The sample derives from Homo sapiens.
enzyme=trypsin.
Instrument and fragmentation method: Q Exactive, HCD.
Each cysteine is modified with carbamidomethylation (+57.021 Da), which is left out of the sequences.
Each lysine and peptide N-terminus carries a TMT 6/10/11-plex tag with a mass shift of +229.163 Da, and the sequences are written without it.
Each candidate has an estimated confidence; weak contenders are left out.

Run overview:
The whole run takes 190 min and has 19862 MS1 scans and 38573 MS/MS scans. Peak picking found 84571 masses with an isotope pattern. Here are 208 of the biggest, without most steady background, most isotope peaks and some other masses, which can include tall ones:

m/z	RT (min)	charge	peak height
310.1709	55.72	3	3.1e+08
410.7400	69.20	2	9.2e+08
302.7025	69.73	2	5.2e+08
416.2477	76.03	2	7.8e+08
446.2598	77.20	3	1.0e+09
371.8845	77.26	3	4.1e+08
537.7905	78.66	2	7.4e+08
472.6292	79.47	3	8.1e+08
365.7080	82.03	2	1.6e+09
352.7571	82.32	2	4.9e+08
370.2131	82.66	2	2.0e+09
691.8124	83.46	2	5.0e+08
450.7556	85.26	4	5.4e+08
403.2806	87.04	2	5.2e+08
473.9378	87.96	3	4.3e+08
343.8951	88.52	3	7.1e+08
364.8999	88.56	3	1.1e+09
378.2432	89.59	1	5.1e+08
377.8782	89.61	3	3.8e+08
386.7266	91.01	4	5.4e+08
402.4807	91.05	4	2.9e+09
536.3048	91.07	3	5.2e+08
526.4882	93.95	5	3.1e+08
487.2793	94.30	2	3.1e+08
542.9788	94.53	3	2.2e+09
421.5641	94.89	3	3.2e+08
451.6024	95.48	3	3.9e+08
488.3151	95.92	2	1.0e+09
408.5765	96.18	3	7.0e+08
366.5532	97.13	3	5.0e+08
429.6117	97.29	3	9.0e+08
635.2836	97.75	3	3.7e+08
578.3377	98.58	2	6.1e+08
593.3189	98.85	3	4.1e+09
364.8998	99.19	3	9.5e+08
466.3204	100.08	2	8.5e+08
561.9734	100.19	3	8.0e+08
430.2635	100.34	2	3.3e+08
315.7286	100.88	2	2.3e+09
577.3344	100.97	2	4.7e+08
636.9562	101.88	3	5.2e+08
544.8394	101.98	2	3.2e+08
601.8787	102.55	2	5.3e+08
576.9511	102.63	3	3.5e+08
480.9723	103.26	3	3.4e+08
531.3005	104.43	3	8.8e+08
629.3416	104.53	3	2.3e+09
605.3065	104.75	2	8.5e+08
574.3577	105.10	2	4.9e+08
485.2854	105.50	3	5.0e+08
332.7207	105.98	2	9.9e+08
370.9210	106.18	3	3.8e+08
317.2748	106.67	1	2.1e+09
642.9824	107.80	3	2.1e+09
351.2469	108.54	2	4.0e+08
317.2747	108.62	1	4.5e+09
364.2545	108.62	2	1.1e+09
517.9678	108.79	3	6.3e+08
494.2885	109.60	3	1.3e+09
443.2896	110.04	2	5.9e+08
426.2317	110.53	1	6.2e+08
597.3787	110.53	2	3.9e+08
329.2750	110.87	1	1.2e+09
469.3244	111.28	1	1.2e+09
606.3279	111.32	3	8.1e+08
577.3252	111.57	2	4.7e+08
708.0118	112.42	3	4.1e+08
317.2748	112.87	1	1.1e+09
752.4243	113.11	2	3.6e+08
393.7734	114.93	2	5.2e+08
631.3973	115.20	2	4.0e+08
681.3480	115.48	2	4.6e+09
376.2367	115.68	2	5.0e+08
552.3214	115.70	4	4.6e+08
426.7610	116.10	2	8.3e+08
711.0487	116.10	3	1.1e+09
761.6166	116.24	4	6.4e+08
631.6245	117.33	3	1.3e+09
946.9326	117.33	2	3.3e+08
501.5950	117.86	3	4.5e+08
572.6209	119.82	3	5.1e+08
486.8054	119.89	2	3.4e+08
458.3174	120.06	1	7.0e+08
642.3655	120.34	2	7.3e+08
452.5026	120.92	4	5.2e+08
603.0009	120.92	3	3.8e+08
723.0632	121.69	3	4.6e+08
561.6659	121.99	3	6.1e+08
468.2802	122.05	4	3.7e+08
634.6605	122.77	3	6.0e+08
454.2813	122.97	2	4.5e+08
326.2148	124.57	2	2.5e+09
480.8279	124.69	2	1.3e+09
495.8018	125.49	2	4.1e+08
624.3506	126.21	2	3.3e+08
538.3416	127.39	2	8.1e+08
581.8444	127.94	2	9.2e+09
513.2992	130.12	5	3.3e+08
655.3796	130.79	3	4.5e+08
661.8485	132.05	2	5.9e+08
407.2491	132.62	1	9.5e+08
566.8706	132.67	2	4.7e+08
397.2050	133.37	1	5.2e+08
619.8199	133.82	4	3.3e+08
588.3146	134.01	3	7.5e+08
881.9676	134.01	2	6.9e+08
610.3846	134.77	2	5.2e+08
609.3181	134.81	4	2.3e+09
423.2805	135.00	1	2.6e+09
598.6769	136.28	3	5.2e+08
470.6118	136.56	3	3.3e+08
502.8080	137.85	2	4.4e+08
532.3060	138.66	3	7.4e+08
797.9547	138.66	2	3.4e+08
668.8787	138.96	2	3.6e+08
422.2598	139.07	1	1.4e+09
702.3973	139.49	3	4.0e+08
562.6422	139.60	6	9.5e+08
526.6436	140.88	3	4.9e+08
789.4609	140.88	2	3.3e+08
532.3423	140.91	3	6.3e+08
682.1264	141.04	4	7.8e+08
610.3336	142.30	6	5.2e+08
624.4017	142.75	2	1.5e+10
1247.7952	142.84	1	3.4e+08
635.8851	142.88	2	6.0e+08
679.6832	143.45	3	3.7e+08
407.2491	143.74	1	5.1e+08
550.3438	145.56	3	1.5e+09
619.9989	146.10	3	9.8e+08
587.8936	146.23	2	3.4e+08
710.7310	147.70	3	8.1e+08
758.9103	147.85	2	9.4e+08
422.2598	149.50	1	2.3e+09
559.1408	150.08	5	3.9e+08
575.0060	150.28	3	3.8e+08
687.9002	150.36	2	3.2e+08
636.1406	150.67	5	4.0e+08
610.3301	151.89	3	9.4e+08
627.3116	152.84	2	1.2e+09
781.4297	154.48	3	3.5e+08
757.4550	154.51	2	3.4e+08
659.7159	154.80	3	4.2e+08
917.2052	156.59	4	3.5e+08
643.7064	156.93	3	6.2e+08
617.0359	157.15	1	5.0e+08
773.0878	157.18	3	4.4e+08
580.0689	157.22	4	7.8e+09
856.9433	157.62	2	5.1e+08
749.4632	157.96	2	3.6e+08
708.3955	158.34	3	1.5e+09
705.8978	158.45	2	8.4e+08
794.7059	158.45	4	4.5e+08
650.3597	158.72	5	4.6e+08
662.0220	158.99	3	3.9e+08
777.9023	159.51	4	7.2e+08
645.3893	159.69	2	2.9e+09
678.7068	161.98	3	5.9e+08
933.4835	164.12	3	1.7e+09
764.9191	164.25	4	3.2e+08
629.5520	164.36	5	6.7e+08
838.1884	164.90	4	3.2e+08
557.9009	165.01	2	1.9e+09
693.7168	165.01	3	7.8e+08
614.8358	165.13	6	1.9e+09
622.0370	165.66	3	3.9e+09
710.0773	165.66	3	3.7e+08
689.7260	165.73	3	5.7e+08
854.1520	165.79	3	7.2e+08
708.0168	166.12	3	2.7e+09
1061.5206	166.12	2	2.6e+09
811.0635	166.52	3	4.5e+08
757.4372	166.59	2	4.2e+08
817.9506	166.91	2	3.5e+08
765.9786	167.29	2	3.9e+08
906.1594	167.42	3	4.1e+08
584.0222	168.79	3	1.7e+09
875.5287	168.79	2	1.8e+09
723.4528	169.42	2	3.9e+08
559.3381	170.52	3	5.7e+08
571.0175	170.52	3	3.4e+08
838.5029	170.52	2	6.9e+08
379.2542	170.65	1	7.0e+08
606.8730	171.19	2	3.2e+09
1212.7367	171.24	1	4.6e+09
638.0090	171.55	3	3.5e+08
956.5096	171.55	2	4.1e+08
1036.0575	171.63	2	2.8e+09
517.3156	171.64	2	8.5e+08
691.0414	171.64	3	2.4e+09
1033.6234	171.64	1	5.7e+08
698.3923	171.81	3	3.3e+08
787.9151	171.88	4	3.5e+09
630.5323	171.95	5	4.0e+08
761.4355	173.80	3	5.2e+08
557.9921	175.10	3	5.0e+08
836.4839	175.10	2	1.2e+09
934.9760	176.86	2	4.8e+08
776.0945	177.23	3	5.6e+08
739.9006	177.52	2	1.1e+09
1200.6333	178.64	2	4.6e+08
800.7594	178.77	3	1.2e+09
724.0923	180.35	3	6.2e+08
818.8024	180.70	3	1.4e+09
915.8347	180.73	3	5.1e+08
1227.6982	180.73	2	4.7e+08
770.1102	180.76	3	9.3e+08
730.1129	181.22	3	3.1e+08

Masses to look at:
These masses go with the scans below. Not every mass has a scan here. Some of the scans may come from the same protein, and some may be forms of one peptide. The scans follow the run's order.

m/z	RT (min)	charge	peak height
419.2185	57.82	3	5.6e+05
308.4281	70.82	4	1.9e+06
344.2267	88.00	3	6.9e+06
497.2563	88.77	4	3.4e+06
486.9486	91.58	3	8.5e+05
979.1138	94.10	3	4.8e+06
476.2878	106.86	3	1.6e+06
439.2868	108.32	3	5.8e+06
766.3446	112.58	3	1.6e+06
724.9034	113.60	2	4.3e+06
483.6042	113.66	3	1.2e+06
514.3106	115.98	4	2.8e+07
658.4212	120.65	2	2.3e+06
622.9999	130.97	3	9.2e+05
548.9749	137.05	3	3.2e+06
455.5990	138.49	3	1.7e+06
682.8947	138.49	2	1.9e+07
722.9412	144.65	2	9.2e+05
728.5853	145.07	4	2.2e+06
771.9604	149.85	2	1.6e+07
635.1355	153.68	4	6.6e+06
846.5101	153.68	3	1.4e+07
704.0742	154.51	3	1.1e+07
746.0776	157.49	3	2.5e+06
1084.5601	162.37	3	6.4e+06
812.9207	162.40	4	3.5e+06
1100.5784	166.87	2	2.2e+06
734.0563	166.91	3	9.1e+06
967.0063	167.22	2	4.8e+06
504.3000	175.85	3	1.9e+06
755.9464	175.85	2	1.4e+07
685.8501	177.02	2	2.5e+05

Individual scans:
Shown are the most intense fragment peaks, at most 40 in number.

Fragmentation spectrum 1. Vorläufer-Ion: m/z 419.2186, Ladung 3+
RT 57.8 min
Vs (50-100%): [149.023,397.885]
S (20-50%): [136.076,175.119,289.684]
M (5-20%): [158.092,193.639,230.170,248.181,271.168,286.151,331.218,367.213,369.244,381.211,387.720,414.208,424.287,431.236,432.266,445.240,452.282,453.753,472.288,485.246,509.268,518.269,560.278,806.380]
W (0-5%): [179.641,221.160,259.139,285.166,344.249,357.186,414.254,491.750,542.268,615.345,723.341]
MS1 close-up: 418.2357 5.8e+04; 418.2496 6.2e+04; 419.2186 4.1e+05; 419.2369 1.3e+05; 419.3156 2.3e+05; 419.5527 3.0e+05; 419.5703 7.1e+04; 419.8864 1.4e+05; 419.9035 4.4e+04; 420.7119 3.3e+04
Interpretation: RM[Oxidation]YEQQR
Estimated probability: 95%
From: Charged multivesicular body protein 5 (CHMP5, Q9NZZ3)
Fragment annotation: 175.119 y1, 431.236 y3, 560.278 y4, 723.341 y5, 193.639 b1^2, 158.092 y1-NH3, 285.166 y2-H2O, 286.151 y2-NH3, 414.208 y3-NH3, 542.268 y4-H2O, 806.380 y6-CH4SO, 397.885 prec-CH4SO^3, 136.076 immonium Y, 230.170 cleaved tag

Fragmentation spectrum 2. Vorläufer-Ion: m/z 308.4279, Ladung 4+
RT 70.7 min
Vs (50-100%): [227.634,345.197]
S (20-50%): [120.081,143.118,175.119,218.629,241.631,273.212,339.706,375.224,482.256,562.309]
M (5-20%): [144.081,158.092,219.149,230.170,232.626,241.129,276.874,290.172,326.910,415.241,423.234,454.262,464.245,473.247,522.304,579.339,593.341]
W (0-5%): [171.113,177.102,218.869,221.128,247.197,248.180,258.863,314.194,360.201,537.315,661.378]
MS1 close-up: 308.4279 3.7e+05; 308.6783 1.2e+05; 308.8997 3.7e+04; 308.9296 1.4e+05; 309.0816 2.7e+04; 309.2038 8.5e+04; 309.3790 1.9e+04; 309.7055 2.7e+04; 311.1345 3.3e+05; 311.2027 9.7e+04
Interpretation: DHAVFTRR
Estimated probability: 99%
From: DnaJ homolog subfamily A member 1 (DNAJA1, P31689)
Fragment annotation: 175.119 y1, 579.339 y4, 290.172 y4^2, 339.706 y5^2, 375.224 y6^2, 345.197 b1, 482.256 b2, 241.631 b2^2, 158.092 y1-NH3, 314.194 y2-NH3, 415.241 y3-NH3, 562.309 y4-NH3, 661.378 y5-NH3, 464.245 b2-H2O, 232.626 b2-H2O^2, 454.262 a2, 143.118 AV-CO internal, 171.113 AV internal, 120.081 immonium F, 230.170 cleaved tag

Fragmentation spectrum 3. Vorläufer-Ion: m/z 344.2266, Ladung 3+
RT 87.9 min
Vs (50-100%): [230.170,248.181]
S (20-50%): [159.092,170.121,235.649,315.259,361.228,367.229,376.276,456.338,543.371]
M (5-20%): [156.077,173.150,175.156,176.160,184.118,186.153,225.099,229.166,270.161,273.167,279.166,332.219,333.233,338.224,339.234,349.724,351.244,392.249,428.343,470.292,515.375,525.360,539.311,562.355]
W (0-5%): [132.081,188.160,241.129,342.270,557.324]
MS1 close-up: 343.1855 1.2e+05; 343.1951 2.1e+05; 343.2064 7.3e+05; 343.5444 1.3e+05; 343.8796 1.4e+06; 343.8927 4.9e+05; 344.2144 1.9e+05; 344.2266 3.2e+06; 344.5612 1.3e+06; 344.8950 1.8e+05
Interpretation: none found

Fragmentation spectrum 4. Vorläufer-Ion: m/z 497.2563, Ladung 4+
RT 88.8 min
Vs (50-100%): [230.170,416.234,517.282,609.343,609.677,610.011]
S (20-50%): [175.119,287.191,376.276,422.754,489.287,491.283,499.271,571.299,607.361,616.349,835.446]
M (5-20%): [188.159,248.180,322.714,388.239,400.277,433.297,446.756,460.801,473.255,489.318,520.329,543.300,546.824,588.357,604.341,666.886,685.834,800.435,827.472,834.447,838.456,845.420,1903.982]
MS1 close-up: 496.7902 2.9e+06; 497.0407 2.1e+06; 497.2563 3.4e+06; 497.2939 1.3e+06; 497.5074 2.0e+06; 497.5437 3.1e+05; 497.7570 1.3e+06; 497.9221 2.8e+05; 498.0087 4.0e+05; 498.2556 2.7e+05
Interpretation: GETVNDCHAEIISRR
Estimated probability: 99%
From: Double-stranded RNA-specific adenosine deaminase (ADAR, P55265)
Fragment annotation: 175.119 y1, 322.714 y5^2, 422.754 y7^2, 491.283 y8^2, 571.299 y9^2, 685.834 y11^2, 287.191 b1, 416.234 b2, 517.282 b3, 616.349 b4, 845.420 b6, 827.472 y7-NH3, 499.271 b3-H2O, 388.239 a2, 489.287 a3, 588.357 a4, 230.170 cleaved tag

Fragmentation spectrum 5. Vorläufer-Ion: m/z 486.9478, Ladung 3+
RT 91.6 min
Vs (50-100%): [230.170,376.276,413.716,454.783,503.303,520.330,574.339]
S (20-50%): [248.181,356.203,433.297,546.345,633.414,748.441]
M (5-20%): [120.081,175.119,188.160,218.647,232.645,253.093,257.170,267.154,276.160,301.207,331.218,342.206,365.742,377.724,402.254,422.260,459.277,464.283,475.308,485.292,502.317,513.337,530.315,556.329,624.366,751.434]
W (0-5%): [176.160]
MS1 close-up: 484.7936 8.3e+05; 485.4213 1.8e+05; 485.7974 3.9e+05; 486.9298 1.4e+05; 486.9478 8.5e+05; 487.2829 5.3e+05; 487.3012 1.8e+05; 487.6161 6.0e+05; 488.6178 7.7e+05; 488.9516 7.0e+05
Interpretation: ATTAHDLSGK
Estimated probability: 99%
From: Double-stranded RNA-specific adenosine deaminase (ADAR, P55265)
Fragment annotation: 376.276 y1, 433.297 y2, 520.330 y3, 633.414 y4, 748.441 y5, 301.207 b1, 402.254 b2, 503.303 b3, 574.339 b4, 356.203 b5^2, 413.716 b6^2, 502.317 y3-H2O, 485.292 b3-H2O, 556.329 b4-H2O, 475.308 a3, 546.345 a4, 253.093 HD internal, 230.170 cleaved tag

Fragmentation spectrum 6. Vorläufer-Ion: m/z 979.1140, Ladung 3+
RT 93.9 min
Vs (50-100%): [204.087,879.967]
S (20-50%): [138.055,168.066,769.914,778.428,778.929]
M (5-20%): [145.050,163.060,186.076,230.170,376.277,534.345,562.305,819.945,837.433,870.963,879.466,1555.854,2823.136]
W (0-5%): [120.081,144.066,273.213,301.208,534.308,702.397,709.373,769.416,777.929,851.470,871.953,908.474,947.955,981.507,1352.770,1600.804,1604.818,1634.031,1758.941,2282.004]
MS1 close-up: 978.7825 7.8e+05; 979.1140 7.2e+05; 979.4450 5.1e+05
Interpretation: ASSSFQAN[Glycan:HexNAc2Hex6]GTK with an M+1 precursor
Estimated probability: 90%
From: Napsin-A (NAPSA, O96009)
Fragment annotation: 376.277 y1, 534.345 y3, 301.208 b1, 562.305 b4, 709.373 b5, 837.433 b6, 908.474 b7, 702.397 y5-NH3, 273.213 a1, 534.308 a4, 138.055 HexNAc fragment oxonium, 144.066 HexNAc fragment oxonium, 168.066 HexNAc-2H2O oxonium, 186.076 HexNAc-H2O oxonium, 204.087 HexNAc oxonium, 778.428 Y0^2, 879.967 Y1^2, 981.507 Y2^2, 1555.854 Y0, 1758.941 Y1, 120.081 immonium F, 230.170 cleaved tag, 778.929 Y0^2 iso1

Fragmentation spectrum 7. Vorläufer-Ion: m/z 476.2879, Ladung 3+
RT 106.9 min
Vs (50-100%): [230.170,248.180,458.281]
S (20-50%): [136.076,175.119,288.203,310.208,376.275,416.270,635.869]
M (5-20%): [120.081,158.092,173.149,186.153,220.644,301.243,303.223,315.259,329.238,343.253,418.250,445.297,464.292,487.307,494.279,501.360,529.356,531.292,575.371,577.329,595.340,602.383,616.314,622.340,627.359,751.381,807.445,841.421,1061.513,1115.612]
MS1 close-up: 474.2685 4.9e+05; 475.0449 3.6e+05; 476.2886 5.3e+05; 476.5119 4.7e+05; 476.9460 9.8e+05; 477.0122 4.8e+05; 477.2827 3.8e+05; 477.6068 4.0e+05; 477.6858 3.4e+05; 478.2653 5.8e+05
Interpretation: VSIYDSKR with an M+1 precursor
Estimated probability: 98%
From: Double-stranded RNA-specific adenosine deaminase (ADAR, P55265)
Fragment annotation: 175.119 y1, 310.208 y3^2, 329.238 b1, 416.270 b2, 529.356 b3, 807.445 b5, 158.092 y1-NH3, 602.383 y3-NH3, 301.243 a1, 501.360 a3, 136.076 immonium Y, 230.170 cleaved tag

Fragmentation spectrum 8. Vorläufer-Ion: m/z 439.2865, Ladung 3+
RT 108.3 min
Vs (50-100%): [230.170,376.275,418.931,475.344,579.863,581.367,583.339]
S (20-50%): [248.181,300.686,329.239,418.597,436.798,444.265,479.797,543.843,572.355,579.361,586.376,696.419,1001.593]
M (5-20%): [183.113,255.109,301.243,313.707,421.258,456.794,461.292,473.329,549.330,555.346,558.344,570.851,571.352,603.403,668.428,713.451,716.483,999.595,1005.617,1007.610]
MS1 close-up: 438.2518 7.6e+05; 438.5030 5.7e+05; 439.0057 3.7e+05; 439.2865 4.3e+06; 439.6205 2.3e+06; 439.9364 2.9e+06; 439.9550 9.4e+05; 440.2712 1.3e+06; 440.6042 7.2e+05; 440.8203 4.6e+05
Interpretation: VDRLQVK
Estimated probability: 99%
From: Actin-binding protein WASF2 (WASF2, Q9Y6W5)
Fragment annotation: 376.275 y1, 475.344 y2, 603.403 y3, 716.483 y4, 436.798 y5^2, 329.239 b1, 444.265 b2, 300.686 b3^2, 713.451 b4, 421.258 b5^2, 586.376 y3-NH3, 583.339 b3-NH3, 696.419 b4-NH3, 301.243 a1, 230.170 cleaved tag

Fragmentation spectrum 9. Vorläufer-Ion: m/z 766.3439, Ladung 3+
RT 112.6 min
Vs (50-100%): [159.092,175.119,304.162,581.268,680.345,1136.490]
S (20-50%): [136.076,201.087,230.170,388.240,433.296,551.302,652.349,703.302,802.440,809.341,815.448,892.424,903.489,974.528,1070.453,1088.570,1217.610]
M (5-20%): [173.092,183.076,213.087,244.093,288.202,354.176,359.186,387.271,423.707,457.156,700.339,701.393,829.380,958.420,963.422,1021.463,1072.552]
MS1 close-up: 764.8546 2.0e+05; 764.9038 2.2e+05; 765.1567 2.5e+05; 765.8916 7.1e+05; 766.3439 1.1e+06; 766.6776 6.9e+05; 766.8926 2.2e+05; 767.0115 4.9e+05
Interpretation: GTYEPDEDWEEQREER
Estimated probability: 99%
From: Aquaporin-5 (AQP5, P55064)
Fragment annotation: 175.119 y1, 304.162 y2, 359.186 y5^2, 423.707 y6^2, 581.268 y8^2, 703.302 y10^2, 809.341 y12^2, 388.240 b2, 551.302 b3, 680.345 b4, 892.424 b6, 1021.463 b7, 1136.490 b8, 700.339 y5-NH3, 829.380 y6-NH3, 958.420 y7-NH3, 652.349 a4, 213.087 PD internal, 457.156 PDED internal, 136.076 immonium Y, 159.092 immonium W, 230.170 cleaved tag

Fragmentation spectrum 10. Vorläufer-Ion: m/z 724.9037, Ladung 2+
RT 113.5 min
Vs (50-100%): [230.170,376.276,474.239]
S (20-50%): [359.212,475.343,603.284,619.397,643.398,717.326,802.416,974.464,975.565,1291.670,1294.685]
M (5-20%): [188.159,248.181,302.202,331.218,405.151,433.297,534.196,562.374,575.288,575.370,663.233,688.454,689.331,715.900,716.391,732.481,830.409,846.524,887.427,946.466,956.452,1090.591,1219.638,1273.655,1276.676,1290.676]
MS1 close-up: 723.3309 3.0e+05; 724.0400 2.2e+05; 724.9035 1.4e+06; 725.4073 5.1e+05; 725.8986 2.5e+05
Interpretation: EDENLGSVK
Estimated probability: 99%
From: E3 ubiquitin-protein ligase HECTD3 (HECTD3, Q5T447)
Fragment annotation: 376.276 y1, 475.343 y2, 562.374 y3, 619.397 y4, 732.481 y5, 846.524 y6, 975.565 y7, 1090.591 y8, 359.212 b1, 474.239 b2, 603.284 b3, 717.326 b4, 830.409 b5, 887.427 b6, 974.464 b7, 956.452 b7-H2O, 331.218 a1, 575.288 a3, 689.331 a4, 802.416 a5, 946.466 a7, 715.900 prec-H2O^2, 716.391 prec-NH3^2, 230.170 cleaved tag

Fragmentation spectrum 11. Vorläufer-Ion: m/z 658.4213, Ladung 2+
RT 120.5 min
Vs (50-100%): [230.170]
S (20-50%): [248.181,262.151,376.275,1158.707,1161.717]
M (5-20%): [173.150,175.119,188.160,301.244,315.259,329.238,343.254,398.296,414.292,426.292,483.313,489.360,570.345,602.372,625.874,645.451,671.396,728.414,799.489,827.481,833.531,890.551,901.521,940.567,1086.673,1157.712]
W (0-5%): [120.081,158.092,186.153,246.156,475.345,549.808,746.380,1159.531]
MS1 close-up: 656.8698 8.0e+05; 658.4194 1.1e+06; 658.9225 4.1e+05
Interpretation: PVGSTGVIK
Estimated probability: 99%
From: PDZ and LIM domain protein 5 (PDLIM5, Q96HC4)
Fragment annotation: 376.275 y1, 489.360 y2, 645.451 y4, 833.531 y6, 890.551 y7, 426.292 b2, 483.313 b3, 570.345 b4, 671.396 b5, 728.414 b6, 827.481 b7, 940.567 b8, 398.296 a2, 799.489 a7, 230.170 cleaved tag

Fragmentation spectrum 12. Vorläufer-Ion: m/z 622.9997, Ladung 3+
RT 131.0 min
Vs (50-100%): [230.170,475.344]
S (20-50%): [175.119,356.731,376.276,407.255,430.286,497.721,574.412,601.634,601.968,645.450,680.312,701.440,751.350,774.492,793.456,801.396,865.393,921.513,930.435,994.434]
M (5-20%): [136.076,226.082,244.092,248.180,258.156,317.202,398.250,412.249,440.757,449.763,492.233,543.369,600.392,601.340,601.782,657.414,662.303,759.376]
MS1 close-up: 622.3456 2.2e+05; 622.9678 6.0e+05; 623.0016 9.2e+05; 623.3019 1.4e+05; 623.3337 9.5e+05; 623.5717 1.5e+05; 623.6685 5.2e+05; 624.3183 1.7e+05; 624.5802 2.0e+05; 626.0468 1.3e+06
Interpretation: M[Oxidation]DSTANEVEAVKV
Estimated probability: 99%
From: Protein disulfide-isomerase (P4HB, P07237)
Fragment annotation: 475.344 y2, 574.412 y3, 645.450 y4, 774.492 y5, 492.233 b2, 680.312 b4, 751.350 b5, 865.393 b6, 994.434 b7, 662.303 b4-H2O, 801.396 b6-CH4SO, 930.435 b7-CH4SO, 657.414 EAVK internal, 230.170 cleaved tag

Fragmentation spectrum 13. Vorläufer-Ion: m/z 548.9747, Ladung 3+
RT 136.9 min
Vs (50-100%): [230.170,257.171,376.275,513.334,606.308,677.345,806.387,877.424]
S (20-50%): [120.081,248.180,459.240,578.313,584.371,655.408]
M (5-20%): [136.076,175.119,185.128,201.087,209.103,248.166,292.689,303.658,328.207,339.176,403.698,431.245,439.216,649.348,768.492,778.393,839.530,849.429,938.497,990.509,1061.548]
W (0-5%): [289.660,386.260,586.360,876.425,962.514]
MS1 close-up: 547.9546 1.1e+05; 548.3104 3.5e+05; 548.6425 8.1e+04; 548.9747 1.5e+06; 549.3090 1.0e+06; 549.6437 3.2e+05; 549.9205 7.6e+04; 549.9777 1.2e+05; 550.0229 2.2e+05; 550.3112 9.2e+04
Interpretation: S[Formyl]NFAEALAAHK
Estimated probability: 85%
Competing matches: something unlisted (15%)
From: Protein disulfide-isomerase (P4HB, P07237)
Fragment annotation: 376.275 y1, 513.334 y2, 257.171 y2^2, 584.371 y3, 292.689 y3^2, 655.408 y4, 328.207 y4^2, 768.492 y5, 839.530 y6, 459.240 b2, 606.308 b3, 677.345 b4, 806.387 b5, 877.424 b6, 990.509 b7, 1061.548 b8, 431.245 a2, 578.313 a3, 649.348 a4, 778.393 a5, 849.429 a6, 962.514 a7, 185.128 AL internal, 201.087 AE internal, 209.103 AH internal, 120.081 immonium F, 230.170 cleaved tag

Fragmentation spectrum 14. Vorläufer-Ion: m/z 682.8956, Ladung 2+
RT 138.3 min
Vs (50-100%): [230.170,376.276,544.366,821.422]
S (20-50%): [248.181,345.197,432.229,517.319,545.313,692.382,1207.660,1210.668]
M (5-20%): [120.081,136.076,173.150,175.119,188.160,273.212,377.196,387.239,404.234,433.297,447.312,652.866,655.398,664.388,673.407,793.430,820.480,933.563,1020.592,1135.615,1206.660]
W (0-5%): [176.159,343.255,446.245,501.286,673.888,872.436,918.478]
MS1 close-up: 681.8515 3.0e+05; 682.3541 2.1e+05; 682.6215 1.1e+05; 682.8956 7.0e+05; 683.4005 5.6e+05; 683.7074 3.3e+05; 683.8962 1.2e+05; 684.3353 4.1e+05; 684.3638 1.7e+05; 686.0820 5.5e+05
Interpretation: DSIFEPAK
Estimated probability: 99%
From: Double-stranded RNA-specific adenosine deaminase (ADAR, P55265)
Fragment annotation: 376.276 y1, 447.312 y2, 544.366 y3, 673.407 y4, 820.480 y5, 933.563 y6, 1020.592 y7, 345.197 b1, 432.229 b2, 545.313 b3, 692.382 b4, 821.422 b5, 918.478 b6, 655.398 y4-H2O, 404.234 a2, 517.319 a3, 664.388 a4, 793.430 a5, 673.888 prec-H2O^2, 120.081 immonium F, 230.170 cleaved tag

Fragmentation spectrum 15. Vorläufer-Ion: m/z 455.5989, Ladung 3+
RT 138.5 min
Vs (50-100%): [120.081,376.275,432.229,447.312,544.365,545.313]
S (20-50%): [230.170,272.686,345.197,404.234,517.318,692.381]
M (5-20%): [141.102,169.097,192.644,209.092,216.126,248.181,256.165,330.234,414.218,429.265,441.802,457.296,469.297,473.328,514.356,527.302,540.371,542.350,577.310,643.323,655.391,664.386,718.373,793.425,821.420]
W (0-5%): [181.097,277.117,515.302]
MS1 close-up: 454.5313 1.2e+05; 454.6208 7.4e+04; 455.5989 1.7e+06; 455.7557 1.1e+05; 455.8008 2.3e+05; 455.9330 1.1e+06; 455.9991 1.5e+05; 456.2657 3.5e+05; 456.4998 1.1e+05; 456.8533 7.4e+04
The same neutral mass as scan 14, at another charge and at about the same time. Shared peaks include scan 14's b1, b2, b3, b4, b5, y1, y2 and y3.
Interpretation: DSIFEPAK
Estimated probability: 99%
From: Double-stranded RNA-specific adenosine deaminase (ADAR, P55265)
Fragment annotation: 376.275 y1, 447.312 y2, 544.365 y3, 272.686 y3^2, 345.197 b1, 432.229 b2, 545.313 b3, 692.381 b4, 821.420 b5, 655.391 y4-H2O, 414.218 b2-H2O, 527.302 b3-H2O, 404.234 a2, 517.318 a3, 664.386 a4, 793.425 a5, 141.102 PA-CO internal, 169.097 PA internal, 277.117 FE internal, 120.081 immonium F, 230.170 cleaved tag

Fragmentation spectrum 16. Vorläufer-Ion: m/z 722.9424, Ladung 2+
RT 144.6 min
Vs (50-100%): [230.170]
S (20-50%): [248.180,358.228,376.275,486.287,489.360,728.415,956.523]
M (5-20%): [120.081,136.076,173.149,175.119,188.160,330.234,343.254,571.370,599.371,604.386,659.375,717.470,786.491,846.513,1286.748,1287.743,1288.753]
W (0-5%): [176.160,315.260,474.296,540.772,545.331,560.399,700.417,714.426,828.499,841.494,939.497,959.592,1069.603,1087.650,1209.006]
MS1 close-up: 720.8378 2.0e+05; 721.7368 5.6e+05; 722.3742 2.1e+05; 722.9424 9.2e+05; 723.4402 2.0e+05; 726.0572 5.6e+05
Interpretation: QQIELDLK
Estimated probability: 99%
From: Eukaryotic initiation factor 4A-I (EIF4A1, P60842)
Fragment annotation: 376.275 y1, 489.360 y2, 604.386 y3, 717.470 y4, 846.513 y5, 959.592 y6, 1087.650 y7, 358.228 b1, 486.287 b2, 599.371 b3, 728.415 b4, 841.494 b5, 956.523 b6, 1069.603 b7, 828.499 y5-H2O, 939.497 b6-NH3, 330.234 a1, 700.417 a4, 714.426 prec-NH3^2, 230.170 cleaved tag

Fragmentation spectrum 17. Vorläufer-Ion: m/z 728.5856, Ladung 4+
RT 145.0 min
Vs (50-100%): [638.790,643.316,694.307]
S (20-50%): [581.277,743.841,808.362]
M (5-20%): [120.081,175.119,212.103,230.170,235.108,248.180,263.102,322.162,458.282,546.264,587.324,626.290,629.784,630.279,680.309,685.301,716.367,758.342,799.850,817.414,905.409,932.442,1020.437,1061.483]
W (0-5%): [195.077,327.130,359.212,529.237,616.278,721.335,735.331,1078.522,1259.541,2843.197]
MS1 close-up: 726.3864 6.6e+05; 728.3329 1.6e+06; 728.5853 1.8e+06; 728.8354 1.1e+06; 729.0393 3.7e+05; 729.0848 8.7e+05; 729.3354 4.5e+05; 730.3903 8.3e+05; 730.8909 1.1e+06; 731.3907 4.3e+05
Interpretation: EVEETDEM[Oxidation]DQVELVDFDPNQER
Estimated probability: 90%
From: DnaJ homolog subfamily A member 1 (DNAJA1, P31689)
Fragment annotation: 175.119 y1, 546.264 y4, 643.316 y5, 322.162 y5^2, 758.342 y6, 905.409 y7, 1020.437 y8, 359.212 b1, 458.282 b2, 587.324 b3, 716.367 b4, 817.414 b5, 932.442 b6, 1061.483 b7, 529.237 y4-NH3, 626.290 y5-NH3, 1259.541 b9-CH4SO, 212.103 PN internal, 235.108 DF-CO internal, 263.102 DF internal, 327.130 DPN internal, 120.081 immonium F, 230.170 cleaved tag

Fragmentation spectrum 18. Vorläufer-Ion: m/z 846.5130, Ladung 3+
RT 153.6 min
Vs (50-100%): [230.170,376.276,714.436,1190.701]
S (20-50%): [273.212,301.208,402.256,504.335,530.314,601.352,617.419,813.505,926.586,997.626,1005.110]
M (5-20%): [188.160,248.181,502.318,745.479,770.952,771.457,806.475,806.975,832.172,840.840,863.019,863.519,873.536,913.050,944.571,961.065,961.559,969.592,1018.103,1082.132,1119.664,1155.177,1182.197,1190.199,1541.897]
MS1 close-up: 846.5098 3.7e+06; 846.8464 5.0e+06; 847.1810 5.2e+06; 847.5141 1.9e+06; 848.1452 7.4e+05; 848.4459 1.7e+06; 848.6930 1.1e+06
Interpretation: ATQALVLAPTRELAQQIQK
Estimated probability: 99%
From: Eukaryotic initiation factor 4A-I (EIF4A1, P60842)
Fragment annotation: 376.276 y1, 504.335 y2, 617.419 y3, 745.479 y4, 873.536 y5, 944.571 y6, 770.952 y11^2, 806.475 y12^2, 863.019 y13^2, 301.208 b1, 402.256 b2, 530.314 b3, 601.352 b4, 714.436 b5, 813.505 b6, 926.586 b7, 997.626 b8, 961.065 b16^2, 273.212 a1, 502.318 a3, 840.840 prec-NH3^3, 230.170 cleaved tag, 771.457 y11^2 iso1, 806.975 y12^2 iso1, 863.519 y13^2 iso1, 961.559 b16^2 iso1

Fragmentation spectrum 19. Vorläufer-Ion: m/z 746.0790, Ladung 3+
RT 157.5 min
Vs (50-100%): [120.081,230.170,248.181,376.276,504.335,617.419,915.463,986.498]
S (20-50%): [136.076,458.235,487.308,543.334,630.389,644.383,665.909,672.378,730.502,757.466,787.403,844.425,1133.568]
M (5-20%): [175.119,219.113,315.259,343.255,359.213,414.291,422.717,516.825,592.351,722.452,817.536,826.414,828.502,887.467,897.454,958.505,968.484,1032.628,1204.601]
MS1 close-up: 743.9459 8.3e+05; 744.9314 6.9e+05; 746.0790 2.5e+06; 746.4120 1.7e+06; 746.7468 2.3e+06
Interpretation: IAEEN[Deamidated]GAAFAGGTSLIQK
Estimated probability: 99%
From: Large ribosomal subunit protein uL1m (MRPL1, Q9BYD6)
Fragment annotation: 376.276 y1, 504.335 y2, 617.419 y3, 730.502 y4, 817.536 y5, 1032.628 y8, 343.255 b1, 414.291 b2, 543.334 b3, 672.378 b4, 787.403 b5, 844.425 b6, 915.463 b7, 986.498 b8, 1133.568 b9, 1204.601 b10, 487.308 y2-NH3, 826.414 b6-H2O, 897.454 b7-H2O, 968.484 b8-H2O, 315.259 a1, 644.383 a4, 887.467 a7, 958.505 a8, 219.113 AF internal, 120.081 immonium F, 230.170 cleaved tag

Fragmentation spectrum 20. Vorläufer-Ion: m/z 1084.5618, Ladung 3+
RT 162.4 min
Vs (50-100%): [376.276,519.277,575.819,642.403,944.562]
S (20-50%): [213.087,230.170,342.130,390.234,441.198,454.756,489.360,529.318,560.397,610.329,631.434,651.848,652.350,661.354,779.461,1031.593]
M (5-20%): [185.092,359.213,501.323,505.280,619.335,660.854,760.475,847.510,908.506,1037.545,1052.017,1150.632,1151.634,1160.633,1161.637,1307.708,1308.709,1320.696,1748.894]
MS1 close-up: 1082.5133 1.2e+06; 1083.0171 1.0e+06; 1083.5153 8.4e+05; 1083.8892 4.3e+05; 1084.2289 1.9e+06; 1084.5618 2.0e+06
Interpretation: EGILHEELSTYPDEVFESPSEAALK with an M+3 precursor
Estimated probability: 99%
From: Inactive rhomboid protein 1 (RHBDF1, Q96CC6)
Fragment annotation: 376.276 y1, 489.360 y2, 560.397 y3, 631.434 y4, 760.475 y5, 847.510 y6, 944.562 y7, 1031.593 y8, 1160.633 y9, 1307.708 y10, 359.213 b1, 529.318 b3, 642.403 b4, 779.461 b5, 390.234 b5^2, 908.506 b6, 454.756 b6^2, 1037.545 b7, 519.277 b7^2, 1150.632 b8, 575.819 b8^2, 619.335 b9^2, 610.329 b9-H2O^2, 1320.696 b10-H2O, 660.854 b10-H2O^2, 501.323 a3, 185.092 SP internal, 213.087 PD internal, 342.130 PDE internal, 441.198 PDEV internal, 230.170 cleaved tag, 661.354 b10-H2O^2 iso1, 1151.634 b8 iso1, 1161.637 y9 iso1, 1308.709 y10 iso1

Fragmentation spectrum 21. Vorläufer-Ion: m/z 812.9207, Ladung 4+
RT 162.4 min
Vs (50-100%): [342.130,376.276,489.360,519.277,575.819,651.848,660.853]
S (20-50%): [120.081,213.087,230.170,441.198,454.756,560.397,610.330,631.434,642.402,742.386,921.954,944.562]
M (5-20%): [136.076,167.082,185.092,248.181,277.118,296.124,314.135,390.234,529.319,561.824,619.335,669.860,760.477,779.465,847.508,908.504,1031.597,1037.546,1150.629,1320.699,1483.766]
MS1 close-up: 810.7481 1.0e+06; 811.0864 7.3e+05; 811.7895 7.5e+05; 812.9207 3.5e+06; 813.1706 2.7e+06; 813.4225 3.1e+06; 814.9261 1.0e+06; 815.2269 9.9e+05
Interpretation: EGILHEELSTYPDEVFESPSEAALK
Estimated probability: 99%
From: Inactive rhomboid protein 1 (RHBDF1, Q96CC6)
Fragment annotation: 376.276 y1, 489.360 y2, 560.397 y3, 631.434 y4, 760.477 y5, 847.508 y6, 944.562 y7, 1031.597 y8, 529.319 b3, 642.402 b4, 779.465 b5, 390.234 b5^2, 908.504 b6, 454.756 b6^2, 1037.546 b7, 519.277 b7^2, 1150.629 b8, 575.819 b8^2, 619.335 b9^2, 669.860 b10^2, 921.954 b14^2, 610.330 b9-H2O^2, 1320.699 b10-H2O, 660.853 b10-H2O^2, 1483.766 b11-H2O, 742.386 b11-H2O^2, 167.082 SP-H2O internal, 185.092 SP internal, 213.087 PD internal, 277.118 FE internal, 296.124 ESP-H2O internal, 314.135 ESP internal, 342.130 PDE internal, 441.198 PDEV internal, 120.081 immonium F, 136.076 immonium Y, 230.170 cleaved tag

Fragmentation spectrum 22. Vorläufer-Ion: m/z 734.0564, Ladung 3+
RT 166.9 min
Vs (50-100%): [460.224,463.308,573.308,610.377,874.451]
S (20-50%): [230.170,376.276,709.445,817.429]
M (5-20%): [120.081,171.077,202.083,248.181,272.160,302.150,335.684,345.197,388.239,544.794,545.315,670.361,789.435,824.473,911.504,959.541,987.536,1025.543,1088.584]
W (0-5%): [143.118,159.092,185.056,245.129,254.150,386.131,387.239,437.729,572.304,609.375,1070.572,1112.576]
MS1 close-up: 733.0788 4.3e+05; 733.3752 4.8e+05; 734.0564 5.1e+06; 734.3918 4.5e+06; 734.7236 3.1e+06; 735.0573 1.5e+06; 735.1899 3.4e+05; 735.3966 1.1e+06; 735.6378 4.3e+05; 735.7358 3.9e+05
Interpretation: DDIPFGITSNSDVFSK
Estimated probability: 99%
From: Protein disulfide-isomerase (P4HB, P07237)
Fragment annotation: 376.276 y1, 463.308 y2, 610.377 y3, 709.445 y4, 824.473 y5, 911.504 y6, 1025.543 y7, 1112.576 y8, 345.197 b1, 460.224 b2, 573.308 b3, 670.361 b4, 817.429 b5, 874.451 b6, 987.536 b7, 1088.584 b8, 1070.572 b8-H2O, 545.315 a3, 789.435 a5, 959.541 a7, 202.083 SN internal, 245.129 PF internal, 254.150 GIT-H2O internal, 272.160 GIT internal, 302.150 PFG internal, 120.081 immonium F, 230.170 cleaved tag

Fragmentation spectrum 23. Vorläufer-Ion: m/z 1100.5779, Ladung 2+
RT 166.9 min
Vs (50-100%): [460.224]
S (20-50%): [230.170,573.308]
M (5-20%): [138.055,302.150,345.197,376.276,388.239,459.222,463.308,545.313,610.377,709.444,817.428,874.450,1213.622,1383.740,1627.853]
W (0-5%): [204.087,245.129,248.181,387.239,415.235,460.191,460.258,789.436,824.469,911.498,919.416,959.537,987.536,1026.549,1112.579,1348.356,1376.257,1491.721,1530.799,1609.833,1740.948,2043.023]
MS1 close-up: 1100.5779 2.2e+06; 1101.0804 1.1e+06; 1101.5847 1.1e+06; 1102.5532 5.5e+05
The same neutral mass as scan 22, at another charge and at about the same time. Shared peaks include scan 22's b7, y1, y2, y3, y4, y5, y6 and y8.
Interpretation: DDIPFGITSNSDVFSK
Estimated probability: 99%
From: Protein disulfide-isomerase (P4HB, P07237)
Fragment annotation: 376.276 y1, 463.308 y2, 610.377 y3, 709.444 y4, 824.469 y5, 911.498 y6, 1112.579 y8, 1213.622 y9, 1383.740 y11, 1530.799 y12, 1627.853 y13, 1740.948 y14, 345.197 b1, 460.224 b2, 573.308 b3, 817.428 b5, 874.450 b6, 987.536 b7, 1491.721 b12, 1609.833 y13-H2O, 545.313 a3, 789.436 a5, 959.537 a7, 245.129 PF internal, 302.150 PFG internal, 415.235 IPFG internal, 230.170 cleaved tag

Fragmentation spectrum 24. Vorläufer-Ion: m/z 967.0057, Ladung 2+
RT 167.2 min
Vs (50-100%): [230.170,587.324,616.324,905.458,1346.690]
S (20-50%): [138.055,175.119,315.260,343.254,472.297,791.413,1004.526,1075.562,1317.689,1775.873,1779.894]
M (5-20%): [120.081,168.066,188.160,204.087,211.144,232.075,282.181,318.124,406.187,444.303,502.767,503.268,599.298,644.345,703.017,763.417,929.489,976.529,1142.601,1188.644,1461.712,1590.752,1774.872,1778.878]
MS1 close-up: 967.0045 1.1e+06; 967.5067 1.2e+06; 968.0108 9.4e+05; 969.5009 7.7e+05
Interpretation: LEDGFNVALEPLACR
Estimated probability: 99%
From: Cytosolic endo-beta-N-acetylglucosaminidase (ENGASE, Q8NFI3)
Fragment annotation: 175.119 y1, 406.187 y3, 616.324 y5, 929.489 y8, 1142.601 y10, 1346.690 y12, 1461.712 y13, 1590.752 y14, 343.254 b1, 472.297 b2, 587.324 b3, 644.345 b4, 791.413 b5, 905.458 b6, 1004.526 b7, 1075.562 b8, 1188.644 b9, 1317.689 b10, 318.124 y2-NH3, 599.298 y5-NH3, 315.260 a1, 444.303 a2, 763.417 a5, 976.529 a7, 211.144 PL internal, 232.075 AC internal, 282.181 PLA internal, 120.081 immonium F, 230.170 cleaved tag

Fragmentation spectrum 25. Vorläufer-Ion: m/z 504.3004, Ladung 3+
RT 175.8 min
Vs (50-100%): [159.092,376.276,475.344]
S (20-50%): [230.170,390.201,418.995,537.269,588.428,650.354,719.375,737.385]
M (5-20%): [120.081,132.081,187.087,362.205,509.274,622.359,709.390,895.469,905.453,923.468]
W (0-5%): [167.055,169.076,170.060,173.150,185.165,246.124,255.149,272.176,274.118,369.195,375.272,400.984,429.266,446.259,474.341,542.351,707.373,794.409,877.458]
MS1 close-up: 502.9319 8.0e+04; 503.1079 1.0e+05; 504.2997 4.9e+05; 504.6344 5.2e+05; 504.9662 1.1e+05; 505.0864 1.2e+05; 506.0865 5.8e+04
Interpretation: CFLSWLVK
Estimated probability: 99%
From: Regulator of nonsense transcripts 1 (UPF1, Q92900)
Fragment annotation: 376.276 y1, 475.344 y2, 588.428 y3, 390.201 b1, 537.269 b2, 650.354 b3, 737.385 b4, 923.468 b5, 719.375 b4-H2O, 905.453 b5-H2O, 362.205 a1, 509.274 a2, 622.359 a3, 709.390 a4, 895.469 a5, 246.124 SW-CO internal, 274.118 SW internal, 120.081 immonium F, 159.092 immonium W, 230.170 cleaved tag

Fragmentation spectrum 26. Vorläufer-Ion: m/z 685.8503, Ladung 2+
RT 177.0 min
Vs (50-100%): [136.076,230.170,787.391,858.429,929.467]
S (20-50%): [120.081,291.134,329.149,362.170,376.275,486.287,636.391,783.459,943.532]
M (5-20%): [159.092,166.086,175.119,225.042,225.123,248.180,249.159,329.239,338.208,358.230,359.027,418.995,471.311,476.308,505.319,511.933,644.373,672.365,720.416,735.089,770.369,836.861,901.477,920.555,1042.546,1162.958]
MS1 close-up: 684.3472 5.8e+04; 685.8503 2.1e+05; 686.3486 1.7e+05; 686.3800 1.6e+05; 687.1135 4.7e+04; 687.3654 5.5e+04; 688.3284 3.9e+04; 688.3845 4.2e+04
Interpretation: QQWDAAIYF
Estimated probability: 99%
From: Dynamin-like GTPase OPA1, mitochondrial (OPA1, O60313)
Fragment annotation: 166.086 y1, 329.149 y2, 358.230 b1, 486.287 b2, 672.365 b3, 787.391 b4, 858.429 b5, 929.467 b6, 1042.546 b7, 770.369 b4-NH3, 644.373 a3, 901.477 a6, 120.081 immonium F, 136.076 immonium Y, 159.092 immonium W, 230.170 cleaved tag

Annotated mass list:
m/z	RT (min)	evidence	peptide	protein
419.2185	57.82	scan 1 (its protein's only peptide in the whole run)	RM[Oxidation]YEQQR	CHMP5 (rests on one peptide)
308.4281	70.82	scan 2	DHAVFTRR	DNAJA1
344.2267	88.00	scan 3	unknown	-
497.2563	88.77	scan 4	GETVNDCHAEIISRR	ADAR
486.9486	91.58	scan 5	ATTAHDLSGK	ADAR
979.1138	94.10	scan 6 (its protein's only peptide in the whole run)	ASSSFQAN[Glycan:HexNAc2Hex6]GTK with an M+1 precursor	NAPSA (rests on one peptide)
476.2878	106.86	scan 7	VSIYDSKR with an M+1 precursor	ADAR
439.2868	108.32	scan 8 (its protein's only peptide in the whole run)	VDRLQVK	WASF2 (rests on one peptide)
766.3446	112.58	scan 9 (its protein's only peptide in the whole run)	GTYEPDEDWEEQREER	AQP5 (rests on one peptide)
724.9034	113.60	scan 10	EDENLGSVK	HECTD3
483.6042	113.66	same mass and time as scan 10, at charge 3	EDENLGSVK	HECTD3
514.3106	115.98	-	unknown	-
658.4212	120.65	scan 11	PVGSTGVIK	PDLIM5
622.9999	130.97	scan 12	M[Oxidation]DSTANEVEAVKV	P4HB
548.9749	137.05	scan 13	S[Formyl]NFAEALAAHK	P4HB
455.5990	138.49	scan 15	DSIFEPAK	ADAR
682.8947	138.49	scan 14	DSIFEPAK	ADAR
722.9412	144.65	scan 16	QQIELDLK	EIF4A1
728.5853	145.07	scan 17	EVEETDEM[Oxidation]DQVELVDFDPNQER	DNAJA1
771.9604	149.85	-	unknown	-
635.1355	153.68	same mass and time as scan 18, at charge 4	ATQALVLAPTRELAQQIQK	EIF4A1
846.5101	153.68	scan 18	ATQALVLAPTRELAQQIQK	EIF4A1
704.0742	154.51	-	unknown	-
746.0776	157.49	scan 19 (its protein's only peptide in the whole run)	IAEEN[Deamidated]GAAFAGGTSLIQK	MRPL1 (rests on one peptide)
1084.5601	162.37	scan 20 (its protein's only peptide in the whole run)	EGILHEELSTYPDEVFESPSEAALK with an M+3 precursor	RHBDF1 (rests on one peptide)
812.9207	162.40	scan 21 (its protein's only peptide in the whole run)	EGILHEELSTYPDEVFESPSEAALK	RHBDF1 (rests on one peptide)
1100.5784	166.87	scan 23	DDIPFGITSNSDVFSK	P4HB
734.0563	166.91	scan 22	DDIPFGITSNSDVFSK	P4HB
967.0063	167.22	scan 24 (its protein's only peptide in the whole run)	LEDGFNVALEPLACR	ENGASE (rests on one peptide)
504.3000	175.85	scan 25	CFLSWLVK	UPF1
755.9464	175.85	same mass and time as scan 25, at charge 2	CFLSWLVK	UPF1
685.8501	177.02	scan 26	QQWDAAIYF	OPA1

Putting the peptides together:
- Scans 2 and 17: 2 peptides of DnaJ homolog subfamily A member 1 (DNAJA1, P31689). These scans cover residues 247-254 and 351-372 of its 397 residues.
- Scans 4, 5, 7, 14 and 15: 4 peptides of Double-stranded RNA-specific adenosine deaminase (ADAR, P55265). These scans cover residues 155-164, 903-917, 937-944 and 1109-1116 of its 1226 residues.
- Scans 12, 13, 22 and 23: 3 peptides of Protein disulfide-isomerase (P4HB, P07237). These scans cover residues 32-42, 180-195 and 425-437 of its 508 residues.
- Scans 16 and 18: 2 peptides of Eukaryotic initiation factor 4A-I (EIF4A1, P60842). These scans cover residues 92-118 of its 406 residues.